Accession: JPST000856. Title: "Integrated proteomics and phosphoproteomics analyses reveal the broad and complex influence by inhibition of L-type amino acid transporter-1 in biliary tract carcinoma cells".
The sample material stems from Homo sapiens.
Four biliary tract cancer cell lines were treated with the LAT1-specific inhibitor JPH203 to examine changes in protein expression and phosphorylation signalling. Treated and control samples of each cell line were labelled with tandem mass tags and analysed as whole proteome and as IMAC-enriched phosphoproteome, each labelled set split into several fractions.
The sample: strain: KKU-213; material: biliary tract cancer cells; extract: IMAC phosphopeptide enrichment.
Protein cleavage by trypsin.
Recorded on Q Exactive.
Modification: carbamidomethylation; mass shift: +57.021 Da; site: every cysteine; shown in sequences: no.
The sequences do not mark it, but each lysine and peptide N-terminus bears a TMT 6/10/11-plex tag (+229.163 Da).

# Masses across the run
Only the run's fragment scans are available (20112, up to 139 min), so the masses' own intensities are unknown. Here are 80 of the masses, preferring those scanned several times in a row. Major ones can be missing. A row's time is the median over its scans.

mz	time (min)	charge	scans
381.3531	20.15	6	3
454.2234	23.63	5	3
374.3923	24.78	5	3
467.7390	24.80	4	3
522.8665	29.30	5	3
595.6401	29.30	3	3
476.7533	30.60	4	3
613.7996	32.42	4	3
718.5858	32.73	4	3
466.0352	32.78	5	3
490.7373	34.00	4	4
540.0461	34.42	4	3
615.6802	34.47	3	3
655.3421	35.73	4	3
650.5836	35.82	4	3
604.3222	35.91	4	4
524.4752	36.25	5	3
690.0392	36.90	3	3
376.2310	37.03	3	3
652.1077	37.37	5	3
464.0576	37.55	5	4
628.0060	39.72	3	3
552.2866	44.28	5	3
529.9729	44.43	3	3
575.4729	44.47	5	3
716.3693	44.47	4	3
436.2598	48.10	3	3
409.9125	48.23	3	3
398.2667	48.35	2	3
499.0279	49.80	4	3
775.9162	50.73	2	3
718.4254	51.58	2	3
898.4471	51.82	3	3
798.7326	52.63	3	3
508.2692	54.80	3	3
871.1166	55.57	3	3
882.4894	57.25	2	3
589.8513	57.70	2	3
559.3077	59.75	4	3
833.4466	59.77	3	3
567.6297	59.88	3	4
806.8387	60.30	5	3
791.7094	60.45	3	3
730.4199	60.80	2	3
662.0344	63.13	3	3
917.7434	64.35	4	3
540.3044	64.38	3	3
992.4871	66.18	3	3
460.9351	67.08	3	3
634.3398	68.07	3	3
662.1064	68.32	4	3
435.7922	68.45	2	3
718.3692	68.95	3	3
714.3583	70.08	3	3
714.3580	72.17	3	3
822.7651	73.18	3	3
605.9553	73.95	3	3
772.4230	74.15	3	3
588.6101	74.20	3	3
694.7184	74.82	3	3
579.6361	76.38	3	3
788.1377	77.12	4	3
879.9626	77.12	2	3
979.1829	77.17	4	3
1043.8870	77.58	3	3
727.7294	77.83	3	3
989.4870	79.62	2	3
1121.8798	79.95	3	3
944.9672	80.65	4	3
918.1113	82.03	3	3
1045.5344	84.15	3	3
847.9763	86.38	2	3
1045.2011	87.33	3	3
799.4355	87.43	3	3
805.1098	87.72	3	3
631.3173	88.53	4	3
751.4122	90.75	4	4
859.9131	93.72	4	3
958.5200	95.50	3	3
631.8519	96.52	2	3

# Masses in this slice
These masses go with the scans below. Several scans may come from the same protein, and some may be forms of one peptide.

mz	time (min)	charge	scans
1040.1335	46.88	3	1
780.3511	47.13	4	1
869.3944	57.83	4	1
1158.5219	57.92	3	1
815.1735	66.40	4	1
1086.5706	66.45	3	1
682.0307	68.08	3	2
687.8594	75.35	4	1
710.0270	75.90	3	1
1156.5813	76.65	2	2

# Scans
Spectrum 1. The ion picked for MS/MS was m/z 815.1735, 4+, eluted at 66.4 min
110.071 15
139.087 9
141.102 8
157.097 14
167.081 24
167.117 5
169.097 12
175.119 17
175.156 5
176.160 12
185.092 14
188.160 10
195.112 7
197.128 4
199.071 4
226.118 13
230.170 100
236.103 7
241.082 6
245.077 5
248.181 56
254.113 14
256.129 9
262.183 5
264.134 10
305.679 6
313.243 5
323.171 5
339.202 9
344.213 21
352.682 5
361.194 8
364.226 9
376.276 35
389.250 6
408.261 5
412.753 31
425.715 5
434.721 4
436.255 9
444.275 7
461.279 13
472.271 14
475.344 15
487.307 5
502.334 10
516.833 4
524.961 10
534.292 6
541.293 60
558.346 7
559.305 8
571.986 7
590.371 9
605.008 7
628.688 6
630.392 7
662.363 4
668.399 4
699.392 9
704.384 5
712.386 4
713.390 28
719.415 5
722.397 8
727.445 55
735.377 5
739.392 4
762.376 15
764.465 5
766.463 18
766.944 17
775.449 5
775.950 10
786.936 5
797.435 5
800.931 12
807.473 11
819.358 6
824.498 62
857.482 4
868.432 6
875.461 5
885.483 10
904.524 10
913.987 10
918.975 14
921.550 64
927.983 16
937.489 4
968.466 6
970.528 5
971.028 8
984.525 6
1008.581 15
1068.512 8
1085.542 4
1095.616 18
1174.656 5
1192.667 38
Peaks accounted for: 141.102 is internal-PA-CO | 157.097 is internal-PS-CO | 167.081 is internal-PS-H2O | 167.117 is internal-PP-CO | 169.097 is internal-PA | 175.119 is y_1+ | 185.092 is internal-PS | 195.112 is internal-PP | 226.118 is internal-PQ | 230.170 is cleaved tag | 256.129 is internal-PAS | 323.171 is internal-PPQ | 339.202 is internal-PQL | 344.213 is b_1+ | 364.226 is y_6++ | 389.250 is y_3+ | 412.753 is y_7++ | 436.255 is internal-PPQL | 444.275 is a_2+ | 461.279 is y_8++ | 472.271 is b_2+ | 487.307 is internal-EK | 502.334 is y_4+ | 541.293 is b_3-H3PO4+ | 558.346 is internal-AEK | 630.392 is y_5+ | 713.390 is b_9-H3PO4++ | 727.445 is y_6+ | 739.392 is b_5-H3PO4+ | 762.376 is b_9++ | 797.435 is b_11-H3PO4++ | 807.473 is y_7-NH3+ | 819.358 is b_5-H2O+ | 824.498 is y_7+ | 868.432 is b_6-H3PO4+ | 885.483 is internal-PTEAEK | 904.524 is y_8-NH3+ | 921.550 is y_8+ | 927.983 is b_14-H3PO4++ | 968.466 is b_14-NH3++ | 984.525 is b_15-H3PO4++ | 1008.581 is y_9+ | 1068.512 is b_8-H3PO4+ | 1095.616 is y_10+ | 1174.656 is y_11-H2O+ | 1192.667 is y_11+
Assignment: NQS[+79.9663]PTEAEKPASSSLPSSPPPQLLTR
Reliability: high, 90%
Not ruled out: NQSPT[+79.9663]EAEKPASSSLPSSPPPQLLTR, very low, 10%
The doubt is over which residue is modified.
Protein: Nuclear pore complex protein Nup88 (NUP88, Q99567)

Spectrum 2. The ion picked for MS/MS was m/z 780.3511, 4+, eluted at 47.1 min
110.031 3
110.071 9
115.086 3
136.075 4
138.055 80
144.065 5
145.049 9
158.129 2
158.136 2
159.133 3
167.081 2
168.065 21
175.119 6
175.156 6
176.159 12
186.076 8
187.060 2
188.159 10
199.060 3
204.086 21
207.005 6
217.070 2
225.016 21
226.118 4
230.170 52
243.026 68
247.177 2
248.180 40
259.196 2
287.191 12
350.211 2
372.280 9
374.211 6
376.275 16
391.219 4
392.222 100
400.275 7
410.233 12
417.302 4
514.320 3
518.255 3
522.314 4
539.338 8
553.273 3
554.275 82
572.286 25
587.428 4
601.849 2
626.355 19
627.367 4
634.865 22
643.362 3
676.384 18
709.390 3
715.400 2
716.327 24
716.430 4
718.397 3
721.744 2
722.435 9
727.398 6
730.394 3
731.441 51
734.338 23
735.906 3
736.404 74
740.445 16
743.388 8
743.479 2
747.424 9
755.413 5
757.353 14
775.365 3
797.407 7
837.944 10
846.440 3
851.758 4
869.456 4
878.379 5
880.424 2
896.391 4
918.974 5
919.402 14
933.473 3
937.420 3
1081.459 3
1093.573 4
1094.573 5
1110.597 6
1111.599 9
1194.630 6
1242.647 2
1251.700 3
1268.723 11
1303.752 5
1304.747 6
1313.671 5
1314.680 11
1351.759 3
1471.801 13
Peaks accounted for: 136.075 is Y immonium | 138.055 is oxonium HexNAc fragment | 144.065 is oxonium HexNAc fragment | 168.065 is oxonium HexNAc-2H2O | 186.076 is oxonium HexNAc-H2O | 204.086 is oxonium HexNAc | 230.170 is cleaved tag | 259.196 is a_1+ | 287.191 is b_1+ | 372.280 is a_2+ | 376.275 is y_1+ | 400.275 is b_2+ | 514.320 is b_3+ | 522.314 is y_2-NH3+ | 539.338 is y_2+ | 634.865 is Y0++ | 643.362 is b_4+ | 730.394 is b_5+ | 736.404 is Y1++ | 755.413 is y_4+ | 837.944 is Y2++ | 869.456 is y_5+ | 918.974 is Y3++ | 1268.723 is Y0+ | 1471.801 is Y1+
Assignment: GINESYK carrying about 1849 Da of N-glycan of unsettled composition, taking the precursor as the M+1 isotope peak
Reliability: high, 90%
Protein: Palmitoyl-protein thioesterase 1 (PPT1, P50897)

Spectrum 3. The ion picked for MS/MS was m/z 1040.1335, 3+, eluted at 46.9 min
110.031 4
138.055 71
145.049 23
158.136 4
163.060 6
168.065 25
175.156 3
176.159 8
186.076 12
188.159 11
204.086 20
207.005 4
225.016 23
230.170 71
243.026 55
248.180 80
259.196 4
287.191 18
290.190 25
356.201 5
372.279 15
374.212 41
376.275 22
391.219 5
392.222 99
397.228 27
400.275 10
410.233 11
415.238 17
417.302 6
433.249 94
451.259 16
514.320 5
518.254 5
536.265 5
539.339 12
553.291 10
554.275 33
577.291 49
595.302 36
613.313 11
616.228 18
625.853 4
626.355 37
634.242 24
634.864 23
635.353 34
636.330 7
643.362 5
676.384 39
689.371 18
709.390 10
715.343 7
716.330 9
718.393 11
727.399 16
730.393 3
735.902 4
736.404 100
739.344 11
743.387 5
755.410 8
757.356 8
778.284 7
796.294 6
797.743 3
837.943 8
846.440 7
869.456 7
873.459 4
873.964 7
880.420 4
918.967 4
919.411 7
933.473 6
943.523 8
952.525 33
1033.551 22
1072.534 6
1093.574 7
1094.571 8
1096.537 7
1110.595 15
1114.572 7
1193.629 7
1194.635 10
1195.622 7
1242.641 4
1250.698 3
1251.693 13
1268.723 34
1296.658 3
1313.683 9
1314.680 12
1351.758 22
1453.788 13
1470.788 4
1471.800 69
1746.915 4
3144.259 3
Peaks accounted for: 138.055 is oxonium HexNAc fragment | 168.065 is oxonium HexNAc-2H2O | 186.076 is oxonium HexNAc-H2O | 204.086 is oxonium HexNAc | 230.170 is cleaved tag | 259.196 is a_1+ | 287.191 is b_1+ | 372.279 is a_2+ | 376.275 is y_1+ | 400.275 is b_2+ | 514.320 is b_3+ | 539.339 is y_2+ | 634.864 is Y0++ | 643.362 is b_4+ | 730.393 is b_5+ | 736.404 is Y1++ | 755.410 is y_4+ | 837.943 is Y2++ | 869.456 is y_5+ | 918.967 is Y3++ | 1268.723 is Y0+ | 1471.800 is Y1+
Assignment: GINESYK with an N-glycan of about 1849 Da, composition not settled, taking the precursor as the M+1 isotope peak
Reliability: high, 90%
Protein: Palmitoyl-protein thioesterase 1 (PPT1, P50897)

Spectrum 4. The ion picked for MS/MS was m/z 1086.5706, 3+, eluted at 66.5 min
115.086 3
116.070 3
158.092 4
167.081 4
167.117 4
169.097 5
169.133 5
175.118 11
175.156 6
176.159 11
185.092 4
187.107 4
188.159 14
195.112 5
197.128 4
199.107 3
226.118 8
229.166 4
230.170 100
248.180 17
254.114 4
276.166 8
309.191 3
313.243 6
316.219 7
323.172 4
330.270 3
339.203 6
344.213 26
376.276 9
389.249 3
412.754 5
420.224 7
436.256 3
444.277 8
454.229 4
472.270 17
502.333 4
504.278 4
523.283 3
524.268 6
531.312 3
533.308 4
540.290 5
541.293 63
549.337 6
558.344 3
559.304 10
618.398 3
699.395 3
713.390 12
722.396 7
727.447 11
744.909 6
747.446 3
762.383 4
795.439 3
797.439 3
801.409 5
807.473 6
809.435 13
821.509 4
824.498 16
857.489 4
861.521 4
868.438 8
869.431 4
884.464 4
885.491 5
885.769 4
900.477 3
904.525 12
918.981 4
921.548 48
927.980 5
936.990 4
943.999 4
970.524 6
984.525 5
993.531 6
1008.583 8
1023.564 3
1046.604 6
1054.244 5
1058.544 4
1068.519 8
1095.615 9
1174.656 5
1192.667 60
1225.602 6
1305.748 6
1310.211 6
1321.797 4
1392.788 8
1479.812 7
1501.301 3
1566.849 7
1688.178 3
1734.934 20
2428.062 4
The same neutral mass as scan 1, at another charge and at about the same time. The peaks in common include scan 1's y_4+, y_6+, y_7+, y_7++, y_8+, y_9+, y_10+ and y_11+.
Peaks accounted for: 158.092 is y_1-NH3+ | 167.081 is internal-PS-H2O | 167.117 is internal-PP-CO | 169.097 is internal-PA | 175.118 is y_1+ | 185.092 is internal-PS | 195.112 is internal-PP | 199.107 is internal-PT | 226.118 is internal-PQ | 230.170 is cleaved tag | 276.166 is y_2+ | 316.219 is a_1+ | 323.172 is internal-PPQ | 339.203 is internal-PQL | 344.213 is b_1+ | 389.249 is y_3+ | 412.754 is y_7++ | 420.224 is internal-PPPQ | 436.256 is internal-PPQL | 444.277 is a_2+ | 472.270 is b_2+ | 502.333 is y_4+ | 533.308 is internal-PPPQL | 541.293 is b_3-H3PO4+ | 549.337 is internal-PPQLL | 558.344 is internal-AEK | 713.390 is b_9-H3PO4++ | 727.447 is y_6+ | 762.383 is b_9++ | 797.439 is b_11-H3PO4++ | 807.473 is y_7-NH3+ | 824.498 is y_7+ | 868.438 is b_6-H3PO4+ | 884.464 is b_13-H3PO4++ | 885.491 is internal-PTEAEK | 904.525 is y_8-NH3+ | 921.548 is y_8+ | 927.980 is b_14-H3PO4++ | 984.525 is b_15-H3PO4++ | 1008.583 is y_9+ | 1046.604 is y_18++ | 1068.519 is b_8-H3PO4+ | 1095.615 is y_10+ | 1174.656 is y_11-H2O+ | 1192.667 is y_11+ | 1305.748 is y_12+ | 1310.211 is y_23++ | 1392.788 is y_13+ | 1479.812 is y_14+ | 1566.849 is y_15+ | 1734.934 is y_17+
Assignment: NQS[+79.9663]PTEAEKPASSSLPSSPPPQLLTR
Reliability: moderate, 75%
Not ruled out: NQSPT[+79.9663]EAEKPASSSLPSSPPPQLLTR, very low, 20%
The doubt is over which residue is modified.
Protein: Nuclear pore complex protein Nup88 (NUP88, Q99567)

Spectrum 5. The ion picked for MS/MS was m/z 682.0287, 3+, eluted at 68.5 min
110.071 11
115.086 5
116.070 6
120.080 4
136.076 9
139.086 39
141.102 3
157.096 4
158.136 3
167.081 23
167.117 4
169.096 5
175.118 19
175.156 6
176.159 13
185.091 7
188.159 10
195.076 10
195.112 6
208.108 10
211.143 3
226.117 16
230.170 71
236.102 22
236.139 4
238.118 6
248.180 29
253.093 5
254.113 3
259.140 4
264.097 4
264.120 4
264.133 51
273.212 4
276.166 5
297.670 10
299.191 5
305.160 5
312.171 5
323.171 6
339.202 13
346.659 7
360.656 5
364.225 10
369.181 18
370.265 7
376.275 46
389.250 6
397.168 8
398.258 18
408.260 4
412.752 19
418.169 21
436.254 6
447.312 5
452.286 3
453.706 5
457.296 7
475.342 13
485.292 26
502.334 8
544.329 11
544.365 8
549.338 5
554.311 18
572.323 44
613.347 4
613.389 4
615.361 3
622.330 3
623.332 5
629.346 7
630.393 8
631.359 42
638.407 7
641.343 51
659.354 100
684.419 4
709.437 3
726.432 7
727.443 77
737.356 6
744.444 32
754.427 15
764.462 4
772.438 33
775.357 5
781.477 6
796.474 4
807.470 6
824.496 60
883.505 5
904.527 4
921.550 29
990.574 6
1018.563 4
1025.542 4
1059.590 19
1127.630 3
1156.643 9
Against scan 1, this peptide measures about 1213.60 Da lighter. The peaks in common include that scan's y_3+, y_4+, y_5+, y_6+, y_6++, y_7+, y_7++ and y_8+.
Peaks accounted for: 157.096 is internal-PS-CO | 167.081 is internal-PS-H2O | 167.117 is internal-PP-CO | 175.118 is y_1+ | 185.091 is internal-PS | 195.112 is internal-PP | 211.143 is internal-LP | 226.117 is internal-PQ | 230.170 is cleaved tag | 259.140 is y_2-NH3+ | 276.166 is y_2+ | 323.171 is internal-PPQ | 339.202 is internal-PQL | 364.225 is y_6++ | 370.265 is a_2+ | 389.250 is y_3+ | 398.258 is b_2+ | 412.752 is y_7++ | 436.254 is internal-PPQL | 452.286 is internal-PQLL | 457.296 is a_3+ | 485.292 is b_3+ | 502.334 is y_4+ | 544.329 is a_4+ | 549.338 is internal-PPQLL | 554.311 is b_4-H2O+ | 572.323 is b_4+ | 630.393 is y_5+ | 631.359 is a_5+ | 641.343 is b_5-H2O+ | 659.354 is b_5+ | 709.437 is y_6-H2O+ | 727.443 is y_6+ | 744.444 is a_6+ | 754.427 is b_6-H2O+ | 772.438 is b_6+ | 807.470 is y_7-NH3+ | 824.496 is y_7+ | 904.527 is y_8-NH3+ | 921.550 is y_8+ | 990.574 is y_9-H3PO4+ | 1025.542 is b_9-H3PO4+
Assignment: PASSSLPSS[+79.9663]PPPQLLTR
Reliability: high, 85%
Not ruled out: PASSSLPS[+79.9663]SPPPQLLTR, very low, 15%
The doubt is over which residue is modified.
Protein: Nuclear pore complex protein Nup88 (NUP88, Q99567)

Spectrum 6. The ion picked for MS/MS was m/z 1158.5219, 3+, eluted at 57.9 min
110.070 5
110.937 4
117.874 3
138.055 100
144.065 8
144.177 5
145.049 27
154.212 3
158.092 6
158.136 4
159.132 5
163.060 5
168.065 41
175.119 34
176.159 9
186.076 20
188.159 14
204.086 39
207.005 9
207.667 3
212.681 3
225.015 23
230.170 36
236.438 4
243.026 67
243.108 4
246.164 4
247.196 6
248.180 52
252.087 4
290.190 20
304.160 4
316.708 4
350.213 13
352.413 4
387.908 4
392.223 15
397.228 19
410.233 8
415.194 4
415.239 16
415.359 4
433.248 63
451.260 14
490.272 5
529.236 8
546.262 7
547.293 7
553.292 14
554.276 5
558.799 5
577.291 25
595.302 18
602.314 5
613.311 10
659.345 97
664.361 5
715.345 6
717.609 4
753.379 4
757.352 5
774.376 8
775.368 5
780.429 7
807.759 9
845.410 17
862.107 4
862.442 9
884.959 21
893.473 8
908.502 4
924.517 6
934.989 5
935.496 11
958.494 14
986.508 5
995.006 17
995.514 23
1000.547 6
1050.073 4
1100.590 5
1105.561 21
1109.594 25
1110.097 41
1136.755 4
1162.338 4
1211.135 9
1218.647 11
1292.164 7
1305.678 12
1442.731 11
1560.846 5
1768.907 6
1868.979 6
Peaks accounted for: 110.070 is H immonium | 138.055 is oxonium HexNAc fragment | 144.065 is oxonium HexNAc fragment | 158.092 is y_1-NH3+ | 168.065 is oxonium HexNAc-2H2O | 175.119 is y_1+ | 186.076 is oxonium HexNAc-H2O | 204.086 is oxonium HexNAc | 230.170 is cleaved tag | 243.108 is internal-NQ | 304.160 is y_2+ | 415.194 is y_3-NH3+ | 529.236 is y_4-NH3+ | 546.262 is y_4+ | 659.345 is y_5+ | 664.361 is b_4-NH3+ | 757.352 is y_6-NH3+ | 774.376 is y_6+ | 845.410 is y_7+ | 893.473 is Y0++ | 924.517 is b_6-NH3+ | 958.494 is y_8+ | 995.006 is Y1++ | 995.514 is Y1++ iso1 | 1105.561 is y_9+ | 1109.594 is b_8-H2O+ | 1218.647 is y_10+ | 1305.678 is y_11+ | 1442.731 is y_12+
Assignment: NHSIFLADINQER plus an N-glycan near 1687 Da; its composition is open, taking the precursor as the M+1 isotope peak
Reliability: high, 90%
Protein: Palmitoyl-protein thioesterase 1 (PPT1, P50897)

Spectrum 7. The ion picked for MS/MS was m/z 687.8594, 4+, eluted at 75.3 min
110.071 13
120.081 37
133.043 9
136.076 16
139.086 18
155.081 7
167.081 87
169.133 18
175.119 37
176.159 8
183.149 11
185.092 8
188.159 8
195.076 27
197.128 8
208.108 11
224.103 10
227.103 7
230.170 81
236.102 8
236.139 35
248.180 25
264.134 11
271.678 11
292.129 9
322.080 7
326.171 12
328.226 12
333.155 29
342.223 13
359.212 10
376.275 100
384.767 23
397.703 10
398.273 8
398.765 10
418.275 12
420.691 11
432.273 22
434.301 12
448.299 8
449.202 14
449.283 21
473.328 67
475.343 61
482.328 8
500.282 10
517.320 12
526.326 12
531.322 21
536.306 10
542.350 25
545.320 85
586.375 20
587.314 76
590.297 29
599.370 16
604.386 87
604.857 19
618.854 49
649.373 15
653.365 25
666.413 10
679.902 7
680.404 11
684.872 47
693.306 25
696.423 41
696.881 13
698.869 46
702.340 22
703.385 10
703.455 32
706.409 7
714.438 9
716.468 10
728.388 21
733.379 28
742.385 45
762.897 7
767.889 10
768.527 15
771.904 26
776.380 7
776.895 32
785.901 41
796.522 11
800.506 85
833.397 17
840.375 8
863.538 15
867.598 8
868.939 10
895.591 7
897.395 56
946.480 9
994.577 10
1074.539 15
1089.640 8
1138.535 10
Peaks accounted for: no assignments
Assignment: not identified

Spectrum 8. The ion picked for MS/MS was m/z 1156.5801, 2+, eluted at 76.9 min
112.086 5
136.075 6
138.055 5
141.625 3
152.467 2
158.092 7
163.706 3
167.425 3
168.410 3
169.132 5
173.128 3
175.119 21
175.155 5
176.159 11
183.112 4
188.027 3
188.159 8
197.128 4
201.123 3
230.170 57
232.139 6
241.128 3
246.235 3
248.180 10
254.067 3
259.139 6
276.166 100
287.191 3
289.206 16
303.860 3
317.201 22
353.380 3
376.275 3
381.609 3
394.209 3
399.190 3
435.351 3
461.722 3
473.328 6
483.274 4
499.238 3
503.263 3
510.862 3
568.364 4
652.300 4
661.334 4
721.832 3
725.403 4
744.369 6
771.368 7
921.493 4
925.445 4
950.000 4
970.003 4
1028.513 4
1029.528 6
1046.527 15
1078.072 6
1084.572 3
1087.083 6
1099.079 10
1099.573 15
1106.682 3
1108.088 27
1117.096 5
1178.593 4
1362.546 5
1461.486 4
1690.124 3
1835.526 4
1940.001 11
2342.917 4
Peaks accounted for: 112.086 is R-NH3 immonium | 158.092 is y_1-NH3+ | 175.119 is y_1+ | 230.170 is cleaved tag | 259.139 is y_2-NH3+ | 276.166 is y_2+ | 289.206 is a_1+ | 317.201 is b_1+ | 483.274 is b_3-H3PO4+ | 652.300 is y_6+ | 725.403 is b_5-H3PO4+ | 970.003 is b_17-H3PO4++ | 1028.513 is y_10-H2O+ | 1046.527 is y_10+
Assignment: SPS[+79.9663]LESLSRPPSLGFGDTR
Reliability: moderate, 70%
Not ruled out: SPSLESLS[+79.9663]RPPSLGFGDTR, very low, 5%; SPSLES[+79.9663]LSRPPSLGFGDTR, very low, 5%; S[+79.9663]PSLESLSRPPSLGFGDTR, very low, 5%
The doubt is over which residue is modified.
Protein: Cytospin-B (SPECC1, Q5M775)

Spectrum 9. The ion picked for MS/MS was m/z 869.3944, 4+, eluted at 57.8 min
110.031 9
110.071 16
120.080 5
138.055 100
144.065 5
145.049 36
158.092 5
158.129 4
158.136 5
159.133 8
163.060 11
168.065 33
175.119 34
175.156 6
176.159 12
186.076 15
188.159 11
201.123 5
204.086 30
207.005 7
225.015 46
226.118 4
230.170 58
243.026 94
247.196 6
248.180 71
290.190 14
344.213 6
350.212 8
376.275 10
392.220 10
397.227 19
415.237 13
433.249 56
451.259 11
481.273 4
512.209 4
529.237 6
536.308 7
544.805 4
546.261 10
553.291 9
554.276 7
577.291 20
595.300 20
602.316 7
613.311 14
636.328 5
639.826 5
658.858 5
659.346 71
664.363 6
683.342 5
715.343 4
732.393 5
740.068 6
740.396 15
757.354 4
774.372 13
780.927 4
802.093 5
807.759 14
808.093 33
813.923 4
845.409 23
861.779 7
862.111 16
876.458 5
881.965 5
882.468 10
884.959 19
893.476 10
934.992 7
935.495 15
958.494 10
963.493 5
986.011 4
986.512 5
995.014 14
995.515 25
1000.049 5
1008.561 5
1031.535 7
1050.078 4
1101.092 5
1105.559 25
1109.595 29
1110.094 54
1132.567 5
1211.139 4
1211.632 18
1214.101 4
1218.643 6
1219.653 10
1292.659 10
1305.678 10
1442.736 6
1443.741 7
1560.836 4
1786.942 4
Peaks accounted for: 110.071 is H immonium | 120.080 is F immonium | 138.055 is oxonium HexNAc fragment | 144.065 is oxonium HexNAc fragment | 158.092 is y_1-NH3+ | 168.065 is oxonium HexNAc-2H2O | 175.119 is y_1+ | 186.076 is oxonium HexNAc-H2O | 204.086 is oxonium HexNAc | 230.170 is cleaved tag | 344.213 is b_1+ | 481.273 is b_2+ | 529.237 is y_4-NH3+ | 546.261 is y_4+ | 659.346 is y_5+ | 664.363 is b_4-NH3+ | 774.372 is y_6+ | 845.409 is y_7+ | 893.476 is Y0++ | 958.494 is y_8+ | 995.014 is Y1++ | 995.515 is Y1++ iso1 | 1105.559 is y_9+ | 1109.595 is b_8-H2O+ | 1218.643 is y_10+ | 1305.678 is y_11+ | 1442.736 is y_12+ | 1443.741 is y_12+ iso1
Assignment: NHSIFLADINQER plus an N-glycan near 1687 Da; its composition is open, taking the precursor as the M+2 isotope peak
Reliability: high, 90%
Protein: Palmitoyl-protein thioesterase 1 (PPT1, P50897)

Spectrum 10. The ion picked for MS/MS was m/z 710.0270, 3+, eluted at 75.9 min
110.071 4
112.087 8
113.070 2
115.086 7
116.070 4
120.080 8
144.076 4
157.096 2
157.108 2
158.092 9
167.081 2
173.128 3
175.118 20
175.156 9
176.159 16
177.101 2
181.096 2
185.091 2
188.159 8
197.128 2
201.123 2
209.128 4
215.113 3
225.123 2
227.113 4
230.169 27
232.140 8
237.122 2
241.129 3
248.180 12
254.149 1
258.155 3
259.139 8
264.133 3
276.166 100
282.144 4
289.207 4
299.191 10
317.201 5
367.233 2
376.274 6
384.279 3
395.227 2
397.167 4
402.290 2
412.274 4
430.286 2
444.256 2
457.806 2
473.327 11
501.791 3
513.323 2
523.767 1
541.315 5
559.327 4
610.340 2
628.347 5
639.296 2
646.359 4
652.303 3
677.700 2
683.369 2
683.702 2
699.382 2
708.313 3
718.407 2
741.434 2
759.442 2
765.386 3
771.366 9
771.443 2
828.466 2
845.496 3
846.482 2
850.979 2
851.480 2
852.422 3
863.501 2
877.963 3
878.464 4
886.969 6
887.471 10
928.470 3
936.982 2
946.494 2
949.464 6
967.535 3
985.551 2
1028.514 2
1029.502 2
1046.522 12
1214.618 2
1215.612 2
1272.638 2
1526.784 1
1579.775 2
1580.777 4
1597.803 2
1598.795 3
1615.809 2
Peaks accounted for: 112.087 is R-NH3 immonium | 120.080 is F immonium | 157.096 is internal-PS-CO | 157.108 is y_1-H2O+ | 158.092 is y_1-NH3+ | 167.081 is internal-PS-H2O | 173.128 is internal-SL-CO | 175.118 is y_1+ | 185.091 is internal-PS | 201.123 is internal-SL | 230.169 is cleaved tag | 258.155 is y_2-H2O+ | 259.139 is y_2-NH3+ | 264.133 is internal-PPS-H2O | 276.166 is y_2+ | 282.144 is internal-PPS | 289.207 is a_1+ | 317.201 is b_1+ | 395.227 is internal-PPSL | 402.290 is a_2+ | 412.274 is b_2-H2O+ | 430.286 is b_2+ | 523.767 is y_10++ | 541.315 is b_3-H2O+ | 559.327 is b_3+ | 628.347 is b_4-H2O+ | 646.359 is b_4+ | 652.303 is y_6+ | 718.407 is b_12-H3PO4++ | 741.434 is b_5-H2O+ | 759.442 is b_5+ | 765.386 is y_7+ | 828.466 is b_6-H3PO4+ | 852.422 is y_8+ | 877.963 is b_15-H3PO4++ | 878.464 is b_15-H3PO4++ iso1 | 949.464 is y_9+ | 1028.514 is y_10-H2O+ | 1029.502 is y_10-NH3+ | 1046.522 is y_10+
Assignment: SLESLS[+79.9663]RPPSLGFGDTR
Reliability: high, 90%
Protein: Cytospin-B (SPECC1, Q5M775)

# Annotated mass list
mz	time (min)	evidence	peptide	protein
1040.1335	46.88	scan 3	GINESYK, glycosylated (about 1849 Da of glycan, composition uncertain), taking the precursor as the M+1 isotope peak	PPT1
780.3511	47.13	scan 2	GINESYK carrying about 1849 Da of N-glycan of unsettled composition, taking the precursor as the M+1 isotope peak	PPT1
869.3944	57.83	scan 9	NHSIFLADINQER carrying about 1687 Da of N-glycan of unsettled composition, taking the precursor as the M+2 isotope peak	PPT1
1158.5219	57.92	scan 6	NHSIFLADINQER with an N-glycan of about 1687 Da, composition not settled, taking the precursor as the M+1 isotope peak	PPT1
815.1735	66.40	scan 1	NQS[+79.9663]PTEAEKPASSSLPSSPPPQLLTR (site uncertain)	NUP88
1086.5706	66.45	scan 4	NQS[+79.9663]PTEAEKPASSSLPSSPPPQLLTR (site uncertain)	NUP88
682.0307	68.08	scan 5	PASSSLPSS[+79.9663]PPPQLLTR (site uncertain)	NUP88
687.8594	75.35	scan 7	unknown	-
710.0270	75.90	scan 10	SLESLS[+79.9663]RPPSLGFGDTR	SPECC1
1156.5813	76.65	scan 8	SPS[+79.9663]LESLSRPPSLGFGDTR (site uncertain)	SPECC1

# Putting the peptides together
- Scans 1, 4 and 5: 2 peptides of Nuclear pore complex protein Nup88 (NUP88, Q99567). These scans cover residues 33-58 of its 741 residues.
- Scans 2, 3, 6 and 9: 2 peptides of Palmitoyl-protein thioesterase 1 (PPT1, P50897). These scans cover residues 197-216 of its 306 residues.
- Scans 8 and 10: 2 peptides of Cytospin-B (SPECC1, Q5M775). These scans cover residues 912-930 of its 1068 residues.